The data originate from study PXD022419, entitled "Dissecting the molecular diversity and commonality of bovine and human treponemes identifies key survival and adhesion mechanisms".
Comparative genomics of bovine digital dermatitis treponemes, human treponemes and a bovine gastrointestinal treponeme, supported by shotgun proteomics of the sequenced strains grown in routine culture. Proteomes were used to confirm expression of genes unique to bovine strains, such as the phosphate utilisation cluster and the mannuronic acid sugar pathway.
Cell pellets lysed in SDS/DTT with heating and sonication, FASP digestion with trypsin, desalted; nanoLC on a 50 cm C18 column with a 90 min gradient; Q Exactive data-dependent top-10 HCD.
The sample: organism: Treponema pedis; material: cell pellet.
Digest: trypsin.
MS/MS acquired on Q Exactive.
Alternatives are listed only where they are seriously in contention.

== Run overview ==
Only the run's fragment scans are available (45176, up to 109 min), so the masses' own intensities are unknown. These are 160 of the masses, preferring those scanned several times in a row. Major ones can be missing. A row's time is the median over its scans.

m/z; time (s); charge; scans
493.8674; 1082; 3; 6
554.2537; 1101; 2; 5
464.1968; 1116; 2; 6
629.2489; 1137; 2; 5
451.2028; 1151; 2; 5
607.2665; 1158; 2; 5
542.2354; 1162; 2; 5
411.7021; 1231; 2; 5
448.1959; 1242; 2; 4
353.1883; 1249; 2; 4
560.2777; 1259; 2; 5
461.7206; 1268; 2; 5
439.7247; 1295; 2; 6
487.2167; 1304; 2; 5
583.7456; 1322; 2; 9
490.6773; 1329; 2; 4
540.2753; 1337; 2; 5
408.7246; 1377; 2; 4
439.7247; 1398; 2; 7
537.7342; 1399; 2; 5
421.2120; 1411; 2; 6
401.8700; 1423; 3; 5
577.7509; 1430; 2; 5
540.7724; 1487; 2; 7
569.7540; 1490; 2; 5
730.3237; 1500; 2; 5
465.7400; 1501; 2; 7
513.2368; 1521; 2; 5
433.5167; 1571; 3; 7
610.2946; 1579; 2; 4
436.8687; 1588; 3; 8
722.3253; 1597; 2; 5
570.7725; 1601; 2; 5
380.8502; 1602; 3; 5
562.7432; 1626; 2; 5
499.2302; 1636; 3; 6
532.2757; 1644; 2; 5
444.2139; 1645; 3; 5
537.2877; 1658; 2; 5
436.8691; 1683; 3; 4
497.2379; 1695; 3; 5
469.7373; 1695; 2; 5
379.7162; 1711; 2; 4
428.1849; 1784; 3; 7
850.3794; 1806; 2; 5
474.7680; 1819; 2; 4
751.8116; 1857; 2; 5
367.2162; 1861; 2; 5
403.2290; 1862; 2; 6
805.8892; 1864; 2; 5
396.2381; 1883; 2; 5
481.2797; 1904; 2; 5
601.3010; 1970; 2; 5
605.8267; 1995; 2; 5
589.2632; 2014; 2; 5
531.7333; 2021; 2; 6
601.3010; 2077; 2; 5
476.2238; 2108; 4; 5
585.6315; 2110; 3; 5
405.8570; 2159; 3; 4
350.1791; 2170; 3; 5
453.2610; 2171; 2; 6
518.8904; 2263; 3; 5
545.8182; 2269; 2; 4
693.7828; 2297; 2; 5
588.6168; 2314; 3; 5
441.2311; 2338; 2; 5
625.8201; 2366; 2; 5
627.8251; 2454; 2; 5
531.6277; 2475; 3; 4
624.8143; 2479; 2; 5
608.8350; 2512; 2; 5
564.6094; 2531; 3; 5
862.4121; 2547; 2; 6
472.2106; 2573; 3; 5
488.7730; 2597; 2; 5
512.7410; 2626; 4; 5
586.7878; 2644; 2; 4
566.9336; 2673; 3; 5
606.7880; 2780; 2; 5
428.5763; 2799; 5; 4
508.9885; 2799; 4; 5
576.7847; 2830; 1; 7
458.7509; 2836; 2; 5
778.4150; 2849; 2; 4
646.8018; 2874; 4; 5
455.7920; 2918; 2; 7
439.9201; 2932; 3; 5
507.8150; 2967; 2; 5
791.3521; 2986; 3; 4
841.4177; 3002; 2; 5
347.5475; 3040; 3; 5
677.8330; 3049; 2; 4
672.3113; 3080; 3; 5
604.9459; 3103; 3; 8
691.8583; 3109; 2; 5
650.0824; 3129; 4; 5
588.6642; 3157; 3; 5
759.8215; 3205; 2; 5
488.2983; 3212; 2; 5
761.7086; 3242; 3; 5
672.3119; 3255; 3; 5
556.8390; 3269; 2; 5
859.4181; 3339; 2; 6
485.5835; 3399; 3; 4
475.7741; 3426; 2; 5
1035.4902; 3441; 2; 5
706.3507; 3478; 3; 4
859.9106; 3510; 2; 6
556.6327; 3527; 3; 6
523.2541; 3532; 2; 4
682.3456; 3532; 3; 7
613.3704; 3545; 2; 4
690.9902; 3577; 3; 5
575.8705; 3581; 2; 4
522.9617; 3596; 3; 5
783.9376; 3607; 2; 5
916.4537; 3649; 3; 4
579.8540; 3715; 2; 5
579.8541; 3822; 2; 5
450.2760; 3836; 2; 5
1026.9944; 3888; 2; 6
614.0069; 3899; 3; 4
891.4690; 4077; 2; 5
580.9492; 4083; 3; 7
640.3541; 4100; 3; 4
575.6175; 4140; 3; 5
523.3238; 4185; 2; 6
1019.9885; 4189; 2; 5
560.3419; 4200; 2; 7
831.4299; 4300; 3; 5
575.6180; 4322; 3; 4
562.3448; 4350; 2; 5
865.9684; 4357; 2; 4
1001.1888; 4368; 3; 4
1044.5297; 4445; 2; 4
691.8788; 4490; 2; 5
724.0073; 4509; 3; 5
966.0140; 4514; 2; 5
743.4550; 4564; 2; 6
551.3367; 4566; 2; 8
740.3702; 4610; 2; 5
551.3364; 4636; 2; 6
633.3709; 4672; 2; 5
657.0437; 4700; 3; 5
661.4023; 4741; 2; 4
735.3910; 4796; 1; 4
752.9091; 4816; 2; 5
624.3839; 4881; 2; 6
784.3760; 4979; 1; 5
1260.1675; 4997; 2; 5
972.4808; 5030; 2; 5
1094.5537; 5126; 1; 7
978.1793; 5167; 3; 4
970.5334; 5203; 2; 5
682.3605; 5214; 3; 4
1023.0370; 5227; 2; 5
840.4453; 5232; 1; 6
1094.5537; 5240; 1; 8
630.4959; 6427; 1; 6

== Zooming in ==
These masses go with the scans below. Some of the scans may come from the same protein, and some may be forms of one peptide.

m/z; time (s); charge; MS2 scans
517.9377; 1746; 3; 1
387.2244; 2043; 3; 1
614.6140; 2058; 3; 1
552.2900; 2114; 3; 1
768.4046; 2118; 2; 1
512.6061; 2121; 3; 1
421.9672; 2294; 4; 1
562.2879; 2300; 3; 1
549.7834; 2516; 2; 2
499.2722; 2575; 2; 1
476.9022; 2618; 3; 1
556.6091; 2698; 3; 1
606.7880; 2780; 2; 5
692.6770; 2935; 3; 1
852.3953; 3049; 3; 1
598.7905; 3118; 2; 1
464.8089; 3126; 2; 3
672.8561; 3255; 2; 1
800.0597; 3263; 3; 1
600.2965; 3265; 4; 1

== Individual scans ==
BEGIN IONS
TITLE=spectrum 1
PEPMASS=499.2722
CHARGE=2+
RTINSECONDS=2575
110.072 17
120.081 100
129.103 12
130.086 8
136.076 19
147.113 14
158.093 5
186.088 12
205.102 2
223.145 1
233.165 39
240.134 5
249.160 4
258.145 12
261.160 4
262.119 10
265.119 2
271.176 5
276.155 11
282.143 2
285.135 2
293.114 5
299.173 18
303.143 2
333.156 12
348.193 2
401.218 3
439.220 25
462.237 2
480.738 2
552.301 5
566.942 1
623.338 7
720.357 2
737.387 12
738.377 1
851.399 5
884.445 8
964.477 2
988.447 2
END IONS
Match: LFNALYEK (prob. 0.99)
Source protein: Trigger factor (tig, S5ZTX2, Treponema pedis)
Interpreted peaks:
- 120.08: Imm-F
- 129.10: y1-H2O
- 130.09: y1-NH3
- 136.08: Imm-Y
- 147.11: y1
- 158.09: internal-NA-CO
- 186.09: internal-NA
- 233.17: a2
- 258.15: y2-H2O
- 261.16: b2
- 262.12: internal-FN
- 265.12: internal-YE-CO
- 276.16: y2
- 293.11: internal-YE
- 299.17: internal-NAL
- 333.16: internal-FNA
- 348.19: internal-ALY
- 439.22: y3
- 462.24: internal-NALY
- 552.30: y4
- 623.34: y5
- 720.36: y6-NH3
- 737.39: y6
- 884.45: y7

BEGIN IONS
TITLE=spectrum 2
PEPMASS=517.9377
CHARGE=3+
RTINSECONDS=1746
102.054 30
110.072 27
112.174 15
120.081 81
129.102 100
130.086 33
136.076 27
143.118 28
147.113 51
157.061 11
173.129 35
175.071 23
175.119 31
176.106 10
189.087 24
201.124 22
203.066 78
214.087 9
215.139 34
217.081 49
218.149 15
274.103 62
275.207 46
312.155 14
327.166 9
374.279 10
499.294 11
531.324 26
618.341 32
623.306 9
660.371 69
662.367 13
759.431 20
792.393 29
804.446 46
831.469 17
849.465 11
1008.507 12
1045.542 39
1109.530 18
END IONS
Match: LSELTGM(+15.99)SVDEVKK (prob. 0.99)
Source protein: Trigger factor (tig, S5ZTX2, Treponema pedis)
Interpreted peaks:
- 102.05: Imm-E
- 129.10: y1-H2O
- 130.09: y1-NH3
- 147.11: y1
- 173.13: a2
- 201.12: b2
- 275.21: y2
- 312.16: b3-H2O
- 374.28: y3
- 618.34: y5
- 804.45: y7
- 1008.51: y9
- 1109.53: y10
Probable co-eluting peptide: SDAVESVVAR (2+), giving y1 175.12, b2 203.07, b3 274.10, y5 531.32, y6 660.37, y7 759.43

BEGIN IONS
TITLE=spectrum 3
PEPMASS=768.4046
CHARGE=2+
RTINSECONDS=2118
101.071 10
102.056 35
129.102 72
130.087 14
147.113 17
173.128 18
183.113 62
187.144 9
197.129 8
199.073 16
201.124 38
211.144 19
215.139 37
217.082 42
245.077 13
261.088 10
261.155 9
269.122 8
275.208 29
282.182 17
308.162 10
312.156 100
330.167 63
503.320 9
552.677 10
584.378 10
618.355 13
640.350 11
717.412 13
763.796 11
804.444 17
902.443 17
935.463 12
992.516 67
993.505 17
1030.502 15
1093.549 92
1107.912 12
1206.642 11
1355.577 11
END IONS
Compared with scan 2, the neutral mass is about 16.00 Da lighter. The peaks in common include that scan's b2, y1, y2, y5 and y7. Moved by the same mass: that scan's y9 to 992.52, y10 to 1093.55.
Match: LSELTGMSVDEVKK (prob. 0.99)
Source protein: Trigger factor (tig, S5ZTX2, Treponema pedis)
Interpreted peaks:
- 102.06: Imm-E
- 129.10: y1-H2O
- 130.09: y1-NH3
- 147.11: y1
- 173.13: a2
- 183.11: b2-H2O
- 187.14: internal-LT-CO
- 197.13: internal-LT-H2O
- 199.07: internal-SE-H2O
- 201.12: b2
- 215.14: internal-LT
- 217.08: internal-SE
- 245.08: internal-DE
- 275.21: y2
- 312.16: b3-H2O
- 330.17: b3
- 503.32: y4
- 618.36: y5
- 717.41: y6
- 804.44: y7
- 992.52: y9
- 1093.55: y10
- 1206.64: y11

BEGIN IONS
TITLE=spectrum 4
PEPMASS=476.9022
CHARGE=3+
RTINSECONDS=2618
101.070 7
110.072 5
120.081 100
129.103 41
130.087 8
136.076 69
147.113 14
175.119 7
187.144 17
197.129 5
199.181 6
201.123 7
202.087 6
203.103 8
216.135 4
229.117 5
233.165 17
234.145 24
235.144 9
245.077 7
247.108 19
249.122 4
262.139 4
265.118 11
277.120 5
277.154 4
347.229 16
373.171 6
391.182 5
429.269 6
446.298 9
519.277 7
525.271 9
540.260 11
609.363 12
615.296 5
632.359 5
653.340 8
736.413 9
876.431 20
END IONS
Match: EYFIDELKEDK (prob. 0.99)
Source protein: Trigger factor (tig, S5ZTX2, Treponema pedis)
Interpreted peaks:
- 120.08: Imm-F
- 129.10: y1-H2O
- 130.09: y1-NH3
- 136.08: Imm-Y
- 147.11: y1
- 201.12: internal-ID-CO
- 229.12: internal-ID
- 245.08: internal-DE
- 262.14: y2
- 265.12: a2
- 373.17: y3-H2O
- 391.18: y3
- 519.28: y4
- 632.36: y5
- 876.43: y7

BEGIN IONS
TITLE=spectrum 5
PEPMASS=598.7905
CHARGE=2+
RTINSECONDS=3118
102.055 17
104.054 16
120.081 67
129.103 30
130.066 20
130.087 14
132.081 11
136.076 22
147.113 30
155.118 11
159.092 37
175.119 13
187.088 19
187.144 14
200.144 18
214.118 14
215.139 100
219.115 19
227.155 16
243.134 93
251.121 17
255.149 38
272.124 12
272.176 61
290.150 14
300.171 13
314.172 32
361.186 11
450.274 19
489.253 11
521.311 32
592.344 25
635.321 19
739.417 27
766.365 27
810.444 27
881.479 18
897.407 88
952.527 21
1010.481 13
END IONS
Match: WIMMANQFR (prob. 0.99)
Source protein: Trigger factor (tig, S5ZTX2, Treponema pedis)
Interpreted peaks:
- 104.05: Imm-M
- 120.08: Imm-F
- 159.09: Imm-W
- 175.12: y1
- 272.18: a2
- 300.17: b2
- 635.32: y5
- 766.37: y6
- 897.41: y7
- 1010.48: y8
Probable co-eluting peptide: IEAAAFAAGFVK (2+), giving y1 147.11, b2 243.13, b3 314.17, y4 450.27, y5 521.31, y6 592.34, y7 739.42, y8 810.44, y10 952.53

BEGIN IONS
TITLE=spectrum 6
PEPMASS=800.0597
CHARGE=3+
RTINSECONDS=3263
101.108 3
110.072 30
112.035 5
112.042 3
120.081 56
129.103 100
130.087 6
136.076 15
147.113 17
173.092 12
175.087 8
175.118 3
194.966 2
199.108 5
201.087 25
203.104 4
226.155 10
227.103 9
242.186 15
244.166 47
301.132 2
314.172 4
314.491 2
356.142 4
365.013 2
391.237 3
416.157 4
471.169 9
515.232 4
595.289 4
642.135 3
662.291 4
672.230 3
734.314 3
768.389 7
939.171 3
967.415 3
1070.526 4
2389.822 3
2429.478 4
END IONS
Match: AELKPEEDFSFTVHYDVFPK (prob. 0.90)
Source protein: Trigger factor (tig, S5ZTX2, Treponema pedis)
Interpreted peaks:
- 101.11: Imm-K
- 110.07: Imm-H
- 120.08: Imm-F
- 129.10: y1-H2O
- 130.09: y1-NH3
- 136.08: Imm-Y
- 147.11: y1
- 173.09: a2
- 199.11: internal-PE-CO
- 201.09: b2
- 226.16: y2-H2O
- 227.10: internal-PE
- 242.19: internal-LK
- 244.17: y2
- 301.13: internal-HY
- 314.17: b3
- 391.24: y3
- 416.16: internal-HYD
- 471.17: internal-PEED
- 768.39: y6

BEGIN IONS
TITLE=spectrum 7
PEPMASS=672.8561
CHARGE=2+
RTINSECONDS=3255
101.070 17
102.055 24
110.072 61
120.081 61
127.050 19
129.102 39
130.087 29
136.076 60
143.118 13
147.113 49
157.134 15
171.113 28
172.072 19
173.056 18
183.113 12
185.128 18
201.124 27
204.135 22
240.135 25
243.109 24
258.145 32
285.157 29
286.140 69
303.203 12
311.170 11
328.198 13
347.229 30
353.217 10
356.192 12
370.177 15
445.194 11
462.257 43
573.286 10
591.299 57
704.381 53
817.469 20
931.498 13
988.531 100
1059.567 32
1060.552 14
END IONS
Match: GDLAGNLIEDSLK (prob. 0.99)
Source protein: Trigger factor (tig, S5ZTX2, Treponema pedis)
Interpreted peaks:
- 102.06: Imm-E
- 129.10: y1-H2O
- 130.09: y1-NH3
- 147.11: y1
- 157.13: internal-LA-CO
- 172.07: internal-GN
- 173.06: b2
- 183.11: internal-SL-H2O
- 185.13: internal-LA
- 201.12: internal-SL
- 243.11: internal-AGN
- 258.15: a3
- 285.16: internal-GNL
- 286.14: b3
- 347.23: y3
- 356.19: internal-LAGN
- 445.19: internal-IEDS
- 462.26: y4
- 573.29: y5-H2O
- 591.30: y5
- 704.38: y6
- 817.47: y7
- 988.53: y9
- 1059.57: y10

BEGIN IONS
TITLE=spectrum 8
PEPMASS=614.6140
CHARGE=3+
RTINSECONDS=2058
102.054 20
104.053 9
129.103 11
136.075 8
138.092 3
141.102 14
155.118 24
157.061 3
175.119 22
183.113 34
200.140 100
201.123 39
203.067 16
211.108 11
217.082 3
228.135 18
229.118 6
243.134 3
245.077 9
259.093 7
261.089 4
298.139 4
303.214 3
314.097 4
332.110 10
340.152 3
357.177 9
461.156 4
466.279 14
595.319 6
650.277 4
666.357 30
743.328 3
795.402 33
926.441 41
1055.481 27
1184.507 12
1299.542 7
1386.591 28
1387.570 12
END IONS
Match: NIEVSDEEMEAEYKR (prob. 0.99)
Source protein: Trigger factor (tig, S5ZTX2, Treponema pedis)
Interpreted peaks:
- 102.05: Imm-E
- 104.05: Imm-M
- 136.08: Imm-Y
- 175.12: y1
- 200.14: a2
- 201.12: internal-EV-CO
- 203.07: internal-SD
- 211.11: b2-NH3
- 217.08: internal-DE-CO
- 228.14: b2
- 229.12: internal-EV
- 243.13: internal-IE
- 245.08: internal-DE
- 259.09: internal-EE
- 261.09: internal-EM
- 303.21: y2
- 314.10: internal-SDE-H2O
- 332.11: internal-SDE
- 340.15: b3-NH3
- 357.18: b3
- 466.28: y3
- 595.32: y4
- 650.28: y10 2+
- 666.36: y5
- 743.33: y12 2+
- 795.40: y6
- 926.44: y7
- 1055.48: y8
- 1184.51: y9
- 1299.54: y10
- 1386.59: y11

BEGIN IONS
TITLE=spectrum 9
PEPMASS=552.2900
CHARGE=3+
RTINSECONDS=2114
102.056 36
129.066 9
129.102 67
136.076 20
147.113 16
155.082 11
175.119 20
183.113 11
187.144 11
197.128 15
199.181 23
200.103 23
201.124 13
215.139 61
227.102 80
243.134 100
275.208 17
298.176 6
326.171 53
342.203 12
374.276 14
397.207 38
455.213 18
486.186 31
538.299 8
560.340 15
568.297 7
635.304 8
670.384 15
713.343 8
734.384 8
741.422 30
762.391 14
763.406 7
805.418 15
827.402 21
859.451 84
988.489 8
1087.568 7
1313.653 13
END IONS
Match: IEVPEVQ(+0.98)PSDADVKK (prob. 0.99)
Source protein: Trigger factor (tig, S5ZTX2, Treponema pedis)
Interpreted peaks:
- 102.06: Imm-E
- 129.10: y1-H2O
- 147.11: y1
- 215.14: a2
- 243.13: b2
- 275.21: y2
- 326.17: internal-EVP
- 342.20: b3
- 374.28: y3
- 455.21: internal-EVPE
- 486.19: internal-PSDAD
- 560.34: y5
- 568.30: b5
- 762.39: y7
- 859.45: y8
- 988.49: y9
- 1087.57: y10
- 1313.65: y12

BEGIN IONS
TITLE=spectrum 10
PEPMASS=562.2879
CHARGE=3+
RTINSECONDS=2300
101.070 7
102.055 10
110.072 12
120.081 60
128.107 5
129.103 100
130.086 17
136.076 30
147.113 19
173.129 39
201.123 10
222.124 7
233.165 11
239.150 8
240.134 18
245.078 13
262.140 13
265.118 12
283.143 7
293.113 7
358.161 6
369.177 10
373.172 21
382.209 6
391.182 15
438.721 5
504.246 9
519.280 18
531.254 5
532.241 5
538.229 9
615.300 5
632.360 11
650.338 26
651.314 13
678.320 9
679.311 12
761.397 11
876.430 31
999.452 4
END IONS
Relative to scan 4, the neutral mass is about 256.16 Da heavier. Recurring here: scan 4's y1, y2, y3, y4, y5 and y7.
Match: QKEYFIDELKEDK (prob. 0.99)
Source protein: Trigger factor (tig, S5ZTX2, Treponema pedis)
Interpreted peaks:
- 101.07: a1
- 102.06: Imm-E
- 120.08: Imm-F
- 129.10: y1-H2O
- 130.09: y1-NH3
- 136.08: Imm-Y
- 147.11: y1
- 239.15: b2-H2O
- 240.13: b2-NH3
- 245.08: internal-DE
- 262.14: y2
- 265.12: internal-EY-CO
- 293.11: internal-EY
- 358.16: internal-IDE
- 369.18: b3-NH3
- 373.17: y3-H2O
- 391.18: y3
- 438.72: y7 2+
- 519.28: y4
- 531.25: b4-H2O
- 532.24: b4-NH3
- 632.36: y5
- 678.32: b5-H2O
- 679.31: b5-NH3
- 761.40: y6
- 876.43: y7

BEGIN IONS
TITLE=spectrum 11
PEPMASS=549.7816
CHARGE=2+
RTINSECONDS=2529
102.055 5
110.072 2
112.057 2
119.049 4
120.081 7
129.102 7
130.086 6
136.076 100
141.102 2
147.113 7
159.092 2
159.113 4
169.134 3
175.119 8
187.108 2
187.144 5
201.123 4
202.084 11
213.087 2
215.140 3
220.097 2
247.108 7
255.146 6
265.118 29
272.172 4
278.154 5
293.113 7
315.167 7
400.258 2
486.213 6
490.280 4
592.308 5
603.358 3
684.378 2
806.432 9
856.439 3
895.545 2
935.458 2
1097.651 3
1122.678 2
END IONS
Match: YETLAN(+0.98)KMK (prob. 0.90)
Source protein: Treponemal membrane protein A (tmpA, P29721, Treponema phagedenis)
Interpreted peaks:
- 102.06: Imm-E
- 129.10: y1-H2O
- 130.09: y1-NH3
- 136.08: Imm-Y
- 147.11: y1
- 187.14: internal-TL-CO
- 215.14: internal-TL
- 265.12: a2
- 278.15: y2
- 293.11: b2
- 315.17: internal-AN(+0.98)K
- 592.31: y5
- 806.43: y7

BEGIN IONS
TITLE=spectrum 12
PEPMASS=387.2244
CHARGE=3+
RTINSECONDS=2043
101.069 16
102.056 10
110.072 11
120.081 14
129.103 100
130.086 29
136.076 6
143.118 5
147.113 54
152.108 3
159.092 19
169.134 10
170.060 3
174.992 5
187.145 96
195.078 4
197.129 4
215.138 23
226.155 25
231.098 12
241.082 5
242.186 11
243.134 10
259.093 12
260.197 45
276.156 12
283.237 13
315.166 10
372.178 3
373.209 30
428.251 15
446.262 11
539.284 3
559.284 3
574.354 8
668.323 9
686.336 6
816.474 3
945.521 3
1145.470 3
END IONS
Match: TLEELKADIK (prob. 0.99)
Source protein: Trigger factor (tig, S5ZTX2, Treponema pedis)
Interpreted peaks:
- 102.06: Imm-E
- 129.10: y1-H2O
- 130.09: y1-NH3
- 147.11: y1
- 187.15: a2
- 197.13: b2-H2O
- 215.14: b2
- 231.10: internal-EE-CO
- 241.08: internal-EE-H2O
- 242.19: y2-H2O
- 243.13: internal-LE
- 259.09: internal-EE
- 260.20: y2
- 315.17: internal-KAD
- 372.18: internal-LEE
- 428.25: y4-H2O
- 446.26: y4
- 574.35: y5
- 816.47: y7
- 945.52: y8

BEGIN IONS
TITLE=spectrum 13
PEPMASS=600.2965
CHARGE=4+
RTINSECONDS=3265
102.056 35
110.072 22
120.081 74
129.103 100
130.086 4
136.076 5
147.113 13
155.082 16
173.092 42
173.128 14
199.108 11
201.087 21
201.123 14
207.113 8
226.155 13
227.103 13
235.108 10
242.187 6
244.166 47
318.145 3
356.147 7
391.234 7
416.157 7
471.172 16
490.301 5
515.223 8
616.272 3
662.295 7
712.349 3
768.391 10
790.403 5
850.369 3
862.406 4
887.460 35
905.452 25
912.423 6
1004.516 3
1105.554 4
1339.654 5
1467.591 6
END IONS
Same neutral mass as scan 6, in a different charge state and at about the same time. Shared peaks include scan 6's b2, y1, y2, y3 and y6.
Match: AELKPEEDFSFTVHYDVFPK (prob. 0.99)
Source protein: Trigger factor (tig, S5ZTX2, Treponema pedis)
Interpreted peaks:
- 102.06: Imm-E
- 110.07: Imm-H
- 120.08: Imm-F
- 129.10: y1-H2O
- 130.09: y1-NH3
- 136.08: Imm-Y
- 147.11: y1
- 173.09: a2
- 173.13: internal-TV-CO
- 199.11: internal-PE-CO
- 201.09: b2
- 201.12: internal-TV
- 207.11: internal-FS-CO
- 226.16: y2-H2O
- 227.10: internal-PE
- 235.11: internal-FS
- 242.19: internal-LK
- 244.17: y2
- 356.15: internal-PEE
- 391.23: y3
- 416.16: internal-HYD
- 471.17: internal-PEED
- 490.30: y4
- 515.22: internal-VHYD
- 768.39: y6
- 905.45: y7
- 912.42: b8
- 1004.52: y8
- 1105.55: y9
- 1339.65: y11

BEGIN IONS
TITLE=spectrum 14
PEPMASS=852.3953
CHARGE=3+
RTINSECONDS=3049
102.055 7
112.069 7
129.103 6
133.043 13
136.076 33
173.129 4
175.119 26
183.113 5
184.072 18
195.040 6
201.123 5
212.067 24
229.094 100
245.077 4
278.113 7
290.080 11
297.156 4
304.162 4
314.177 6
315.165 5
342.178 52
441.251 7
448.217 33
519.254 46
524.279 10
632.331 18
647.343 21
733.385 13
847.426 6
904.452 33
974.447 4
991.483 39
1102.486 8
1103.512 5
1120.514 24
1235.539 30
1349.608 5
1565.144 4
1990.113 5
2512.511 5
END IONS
Match: NNIVTVNYC(+57.02)ELDESGNTIAGSER (prob. 0.99)
Source protein: Trigger factor (tig, S5ZTX2, Treponema pedis)
Interpreted peaks:
- 102.06: Imm-E
- 133.04: Imm-C(cam)
- 136.08: Imm-Y
- 173.13: internal-VT-CO
- 175.12: y1
- 183.11: internal-VT-H2O
- 201.12: internal-VT
- 212.07: b2-NH3
- 229.09: b2
- 245.08: internal-DE
- 278.11: internal-NY
- 290.08: internal-C(+57.02)E
- 297.16: internal-TVN-H2O
- 304.16: y2
- 314.18: a3
- 315.17: internal-TVN
- 342.18: b3
- 441.25: b4
- 448.22: y4
- 519.25: y5
- 524.28: b5-H2O
- 632.33: y6
- 733.39: y7
- 847.43: y8
- 904.45: y9
- 974.45: y10-NH3
- 991.48: y10
- 1103.51: y11-NH3
- 1120.51: y11
- 1235.54: y12

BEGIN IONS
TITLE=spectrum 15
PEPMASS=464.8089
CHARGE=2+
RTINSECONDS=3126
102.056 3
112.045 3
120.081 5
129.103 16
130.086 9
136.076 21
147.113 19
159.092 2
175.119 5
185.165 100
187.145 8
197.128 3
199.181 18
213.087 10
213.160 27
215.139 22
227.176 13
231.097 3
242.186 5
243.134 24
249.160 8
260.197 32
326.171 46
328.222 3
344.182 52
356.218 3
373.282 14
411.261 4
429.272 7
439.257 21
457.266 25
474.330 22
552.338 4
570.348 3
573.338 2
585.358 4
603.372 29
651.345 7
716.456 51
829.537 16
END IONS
Match: VLIETLLK (prob. 0.99)
Source protein: Trigger factor (tig, S5ZTX2, Treponema pedis)
Interpreted peaks:
- 102.06: Imm-E
- 129.10: y1-H2O
- 130.09: y1-NH3
- 147.11: y1
- 185.17: a2
- 187.15: internal-TL-CO
- 197.13: internal-TL-H2O
- 199.18: internal-LI-CO
- 213.09: internal-ET-H2O
- 213.16: b2
- 215.14: internal-TL
- 227.18: internal-LI
- 231.10: internal-ET
- 242.19: y2-H2O
- 243.13: internal-IE
- 260.20: y2
- 326.17: internal-IET-H2O
- 328.22: internal-TLL
- 344.18: internal-IET
- 356.22: internal-LIE
- 373.28: y3
- 457.27: internal-LIET
- 474.33: y4
- 585.36: y5-H2O
- 603.37: y5
- 716.46: y6
- 829.54: y7

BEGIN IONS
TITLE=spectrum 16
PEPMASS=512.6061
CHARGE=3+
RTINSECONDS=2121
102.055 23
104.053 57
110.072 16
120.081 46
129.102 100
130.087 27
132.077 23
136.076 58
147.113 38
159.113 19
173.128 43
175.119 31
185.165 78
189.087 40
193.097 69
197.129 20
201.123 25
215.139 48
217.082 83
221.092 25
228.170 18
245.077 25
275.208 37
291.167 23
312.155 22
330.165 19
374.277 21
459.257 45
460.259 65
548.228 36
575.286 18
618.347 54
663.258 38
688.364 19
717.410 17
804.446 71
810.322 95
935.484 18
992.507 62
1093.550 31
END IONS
The same neutral mass as scan 3, in a different charge state and at about the same time. Recurring here: scan 3's b3, y1, y2, y5, y6, y7, y9 and y10.
Match: LSELTGMSVDEVKK (prob. 0.99)
Source protein: Trigger factor (tig, S5ZTX2, Treponema pedis)
Interpreted peaks:
- 102.06: Imm-E
- 104.05: Imm-M
- 129.10: y1-H2O
- 130.09: y1-NH3
- 147.11: y1
- 173.13: a2
- 201.12: b2
- 275.21: y2
- 312.16: b3-H2O
- 330.17: b3
- 374.28: y3
- 618.35: y5
- 717.41: y6
- 804.45: y7
- 935.48: y8
- 992.51: y9
- 1093.55: y10

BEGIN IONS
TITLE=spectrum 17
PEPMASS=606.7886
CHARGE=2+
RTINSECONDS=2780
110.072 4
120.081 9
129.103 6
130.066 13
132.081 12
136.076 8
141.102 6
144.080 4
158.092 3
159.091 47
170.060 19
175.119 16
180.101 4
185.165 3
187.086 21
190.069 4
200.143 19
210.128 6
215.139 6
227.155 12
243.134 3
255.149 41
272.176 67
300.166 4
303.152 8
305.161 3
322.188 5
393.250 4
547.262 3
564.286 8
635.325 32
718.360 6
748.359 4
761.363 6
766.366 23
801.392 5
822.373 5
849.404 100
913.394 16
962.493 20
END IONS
Relative to scan 5, the neutral mass is about 16.00 Da heavier. Recurring here: that scan's b2, y1, y5 and y6. Shifted by that mass: scan 5's y7 to 913.39.
Match: WIM(+15.99)MANQFR (prob. 0.99)
Source protein: Trigger factor (tig, S5ZTX2, Treponema pedis)
Interpreted peaks:
- 120.08: Imm-F
- 158.09: y1-NH3
- 159.09: Imm-W
- 175.12: y1
- 272.18: a2
- 300.17: b2
- 305.16: y2-NH3
- 322.19: y2
- 547.26: y4-NH3
- 564.29: y4
- 635.33: y5
- 766.37: y6
- 849.40: y7-CH4SO
- 913.39: y7

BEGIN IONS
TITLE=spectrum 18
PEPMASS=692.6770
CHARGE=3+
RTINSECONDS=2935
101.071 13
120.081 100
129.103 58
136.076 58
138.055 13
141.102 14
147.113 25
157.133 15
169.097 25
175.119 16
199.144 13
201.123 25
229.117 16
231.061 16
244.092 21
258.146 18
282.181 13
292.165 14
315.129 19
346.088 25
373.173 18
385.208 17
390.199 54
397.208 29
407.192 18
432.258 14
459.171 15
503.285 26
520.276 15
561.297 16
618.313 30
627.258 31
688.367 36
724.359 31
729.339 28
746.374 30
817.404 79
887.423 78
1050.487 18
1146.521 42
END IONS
Match: YKDLPAIDDDLAQDINEK (prob. 0.99)
Source protein: Trigger factor (tig, S5ZTX2, Treponema pedis)
Interpreted peaks:
- 101.07: Imm-Q
- 129.10: y1-H2O
- 136.08: Imm-Y
- 141.10: internal-PA-CO
- 147.11: y1
- 169.10: internal-PA
- 201.12: internal-DL-CO
- 229.12: internal-DL
- 231.06: internal-DD
- 244.09: internal-QD
- 258.15: y2-H2O
- 282.18: internal-LPA
- 292.17: b2
- 315.13: internal-AQD
- 346.09: internal-DDD
- 373.17: y3-NH3
- 390.20: y3
- 397.21: internal-DLPA
- 407.19: b3
- 459.17: internal-IDDD
- 503.29: y4
- 520.28: b4
- 618.31: y5
- 627.26: internal-PAIDDD
- 688.37: b6
- 729.34: y6-NH3
- 746.37: y6
- 817.40: y7
- 1146.52: b10
Probable co-eluting peptide: ADFYYYEGLSR (2+), giving y1 175.12, y4 432.26, y5 561.30, y6 724.36, y7 887.42, y8 1050.49

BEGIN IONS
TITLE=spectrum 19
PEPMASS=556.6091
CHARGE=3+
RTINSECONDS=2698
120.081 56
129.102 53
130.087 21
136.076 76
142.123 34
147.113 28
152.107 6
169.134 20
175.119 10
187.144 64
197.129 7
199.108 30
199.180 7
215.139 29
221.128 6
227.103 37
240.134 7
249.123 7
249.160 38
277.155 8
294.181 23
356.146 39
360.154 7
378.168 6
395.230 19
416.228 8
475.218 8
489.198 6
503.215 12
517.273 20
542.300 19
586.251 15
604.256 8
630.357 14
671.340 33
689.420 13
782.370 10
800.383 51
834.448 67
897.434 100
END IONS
Match: (-17.03)-QKEYFIDELKEDK (prob. 0.40); AMKVGM(+15.99)VTDAGTIDDK (prob. 0.10)
More than one sequence is compatible with the scan.
Source protein: Trigger factor (tig, S5ZTX2, Treponema pedis), if the peptide is right
Interpreted peaks (first sequence):
- 120.08: Imm-F
- 129.10: y1-H2O
- 130.09: y1-NH3
- 136.08: Imm-Y
- 147.11: y1
- 240.13: b2
Probable co-eluting peptide: ITPEEFTFK (2+), giving b2 215.14, y2 294.18, y3 395.23, y4 542.30, y5 671.34, y6 800.38, y7 897.43

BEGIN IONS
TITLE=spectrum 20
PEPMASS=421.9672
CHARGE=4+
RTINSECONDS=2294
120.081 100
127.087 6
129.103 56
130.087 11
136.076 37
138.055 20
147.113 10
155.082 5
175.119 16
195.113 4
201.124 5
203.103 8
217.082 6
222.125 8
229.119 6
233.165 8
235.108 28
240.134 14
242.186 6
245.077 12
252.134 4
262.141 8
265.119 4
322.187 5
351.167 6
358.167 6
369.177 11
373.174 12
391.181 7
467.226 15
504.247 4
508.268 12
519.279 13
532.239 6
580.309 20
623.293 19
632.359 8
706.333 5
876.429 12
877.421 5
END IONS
The same neutral mass as scan 10, at another charge and at about the same time. The peaks in common include scan 10's y1, y2, y3, y4, y5 and y7.
Match: QKEYFIDELKEDK (prob. 0.99)
Source protein: Trigger factor (tig, S5ZTX2, Treponema pedis)
Interpreted peaks:
- 120.08: Imm-F
- 129.10: y1-H2O
- 130.09: y1-NH3
- 136.08: Imm-Y
- 147.11: y1
- 201.12: internal-ID-CO
- 217.08: internal-DE-CO
- 229.12: internal-ID
- 240.13: b2-NH3
- 242.19: internal-LK
- 245.08: internal-DE
- 262.14: y2
- 369.18: b3-NH3
- 373.17: y3-H2O
- 391.18: y3
- 519.28: y4
- 532.24: b4-NH3
- 632.36: y5
- 706.33: y11-NH3 2+
- 876.43: y7

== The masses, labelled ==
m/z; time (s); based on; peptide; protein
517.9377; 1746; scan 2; LSELTGM(+15.99)SVDEVKK; tig
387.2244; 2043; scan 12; TLEELKADIK; tig
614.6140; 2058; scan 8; NIEVSDEEMEAEYKR; tig
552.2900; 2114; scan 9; IEVPEVQ(+0.98)PSDADVKK; tig
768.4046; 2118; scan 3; LSELTGMSVDEVKK; tig
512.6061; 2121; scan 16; LSELTGMSVDEVKK; tig
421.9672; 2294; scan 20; QKEYFIDELKEDK; tig
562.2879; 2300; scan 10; QKEYFIDELKEDK; tig
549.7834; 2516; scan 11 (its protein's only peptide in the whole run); YETLAN(+0.98)KMK; tmpA (rests on one peptide)
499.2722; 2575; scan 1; LFNALYEK; tig
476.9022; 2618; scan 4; EYFIDELKEDK; tig
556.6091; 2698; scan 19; (-17.03)-QKEYFIDELKEDK (only a guess); tig, if the peptide is right
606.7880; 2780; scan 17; WIM(+15.99)MANQFR; tig
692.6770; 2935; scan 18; YKDLPAIDDDLAQDINEK; tig
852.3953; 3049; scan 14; NNIVTVNYC(+57.02)ELDESGNTIAGSER; tig
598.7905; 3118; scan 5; WIMMANQFR; tig
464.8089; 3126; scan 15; VLIETLLK; tig
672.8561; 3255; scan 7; GDLAGNLIEDSLK; tig
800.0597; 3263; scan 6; AELKPEEDFSFTVHYDVFPK; tig
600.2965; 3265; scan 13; AELKPEEDFSFTVHYDVFPK; tig

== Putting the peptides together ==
- Scans 1, 2, 3, 4, 5, 6, 7, 8, 9, 10, 12, 13, 14, 15, 16, 17, 18 and 20: 13 peptides of Trigger factor (tig, S5ZTX2, Treponema pedis). These scans cover residues 66-78, 102-121, 132-146, 170-192, 252-269, 272-281, 325-333, 370-377, 380-408 and 415-435 of its 455 residues. Scan 19 may belong here too.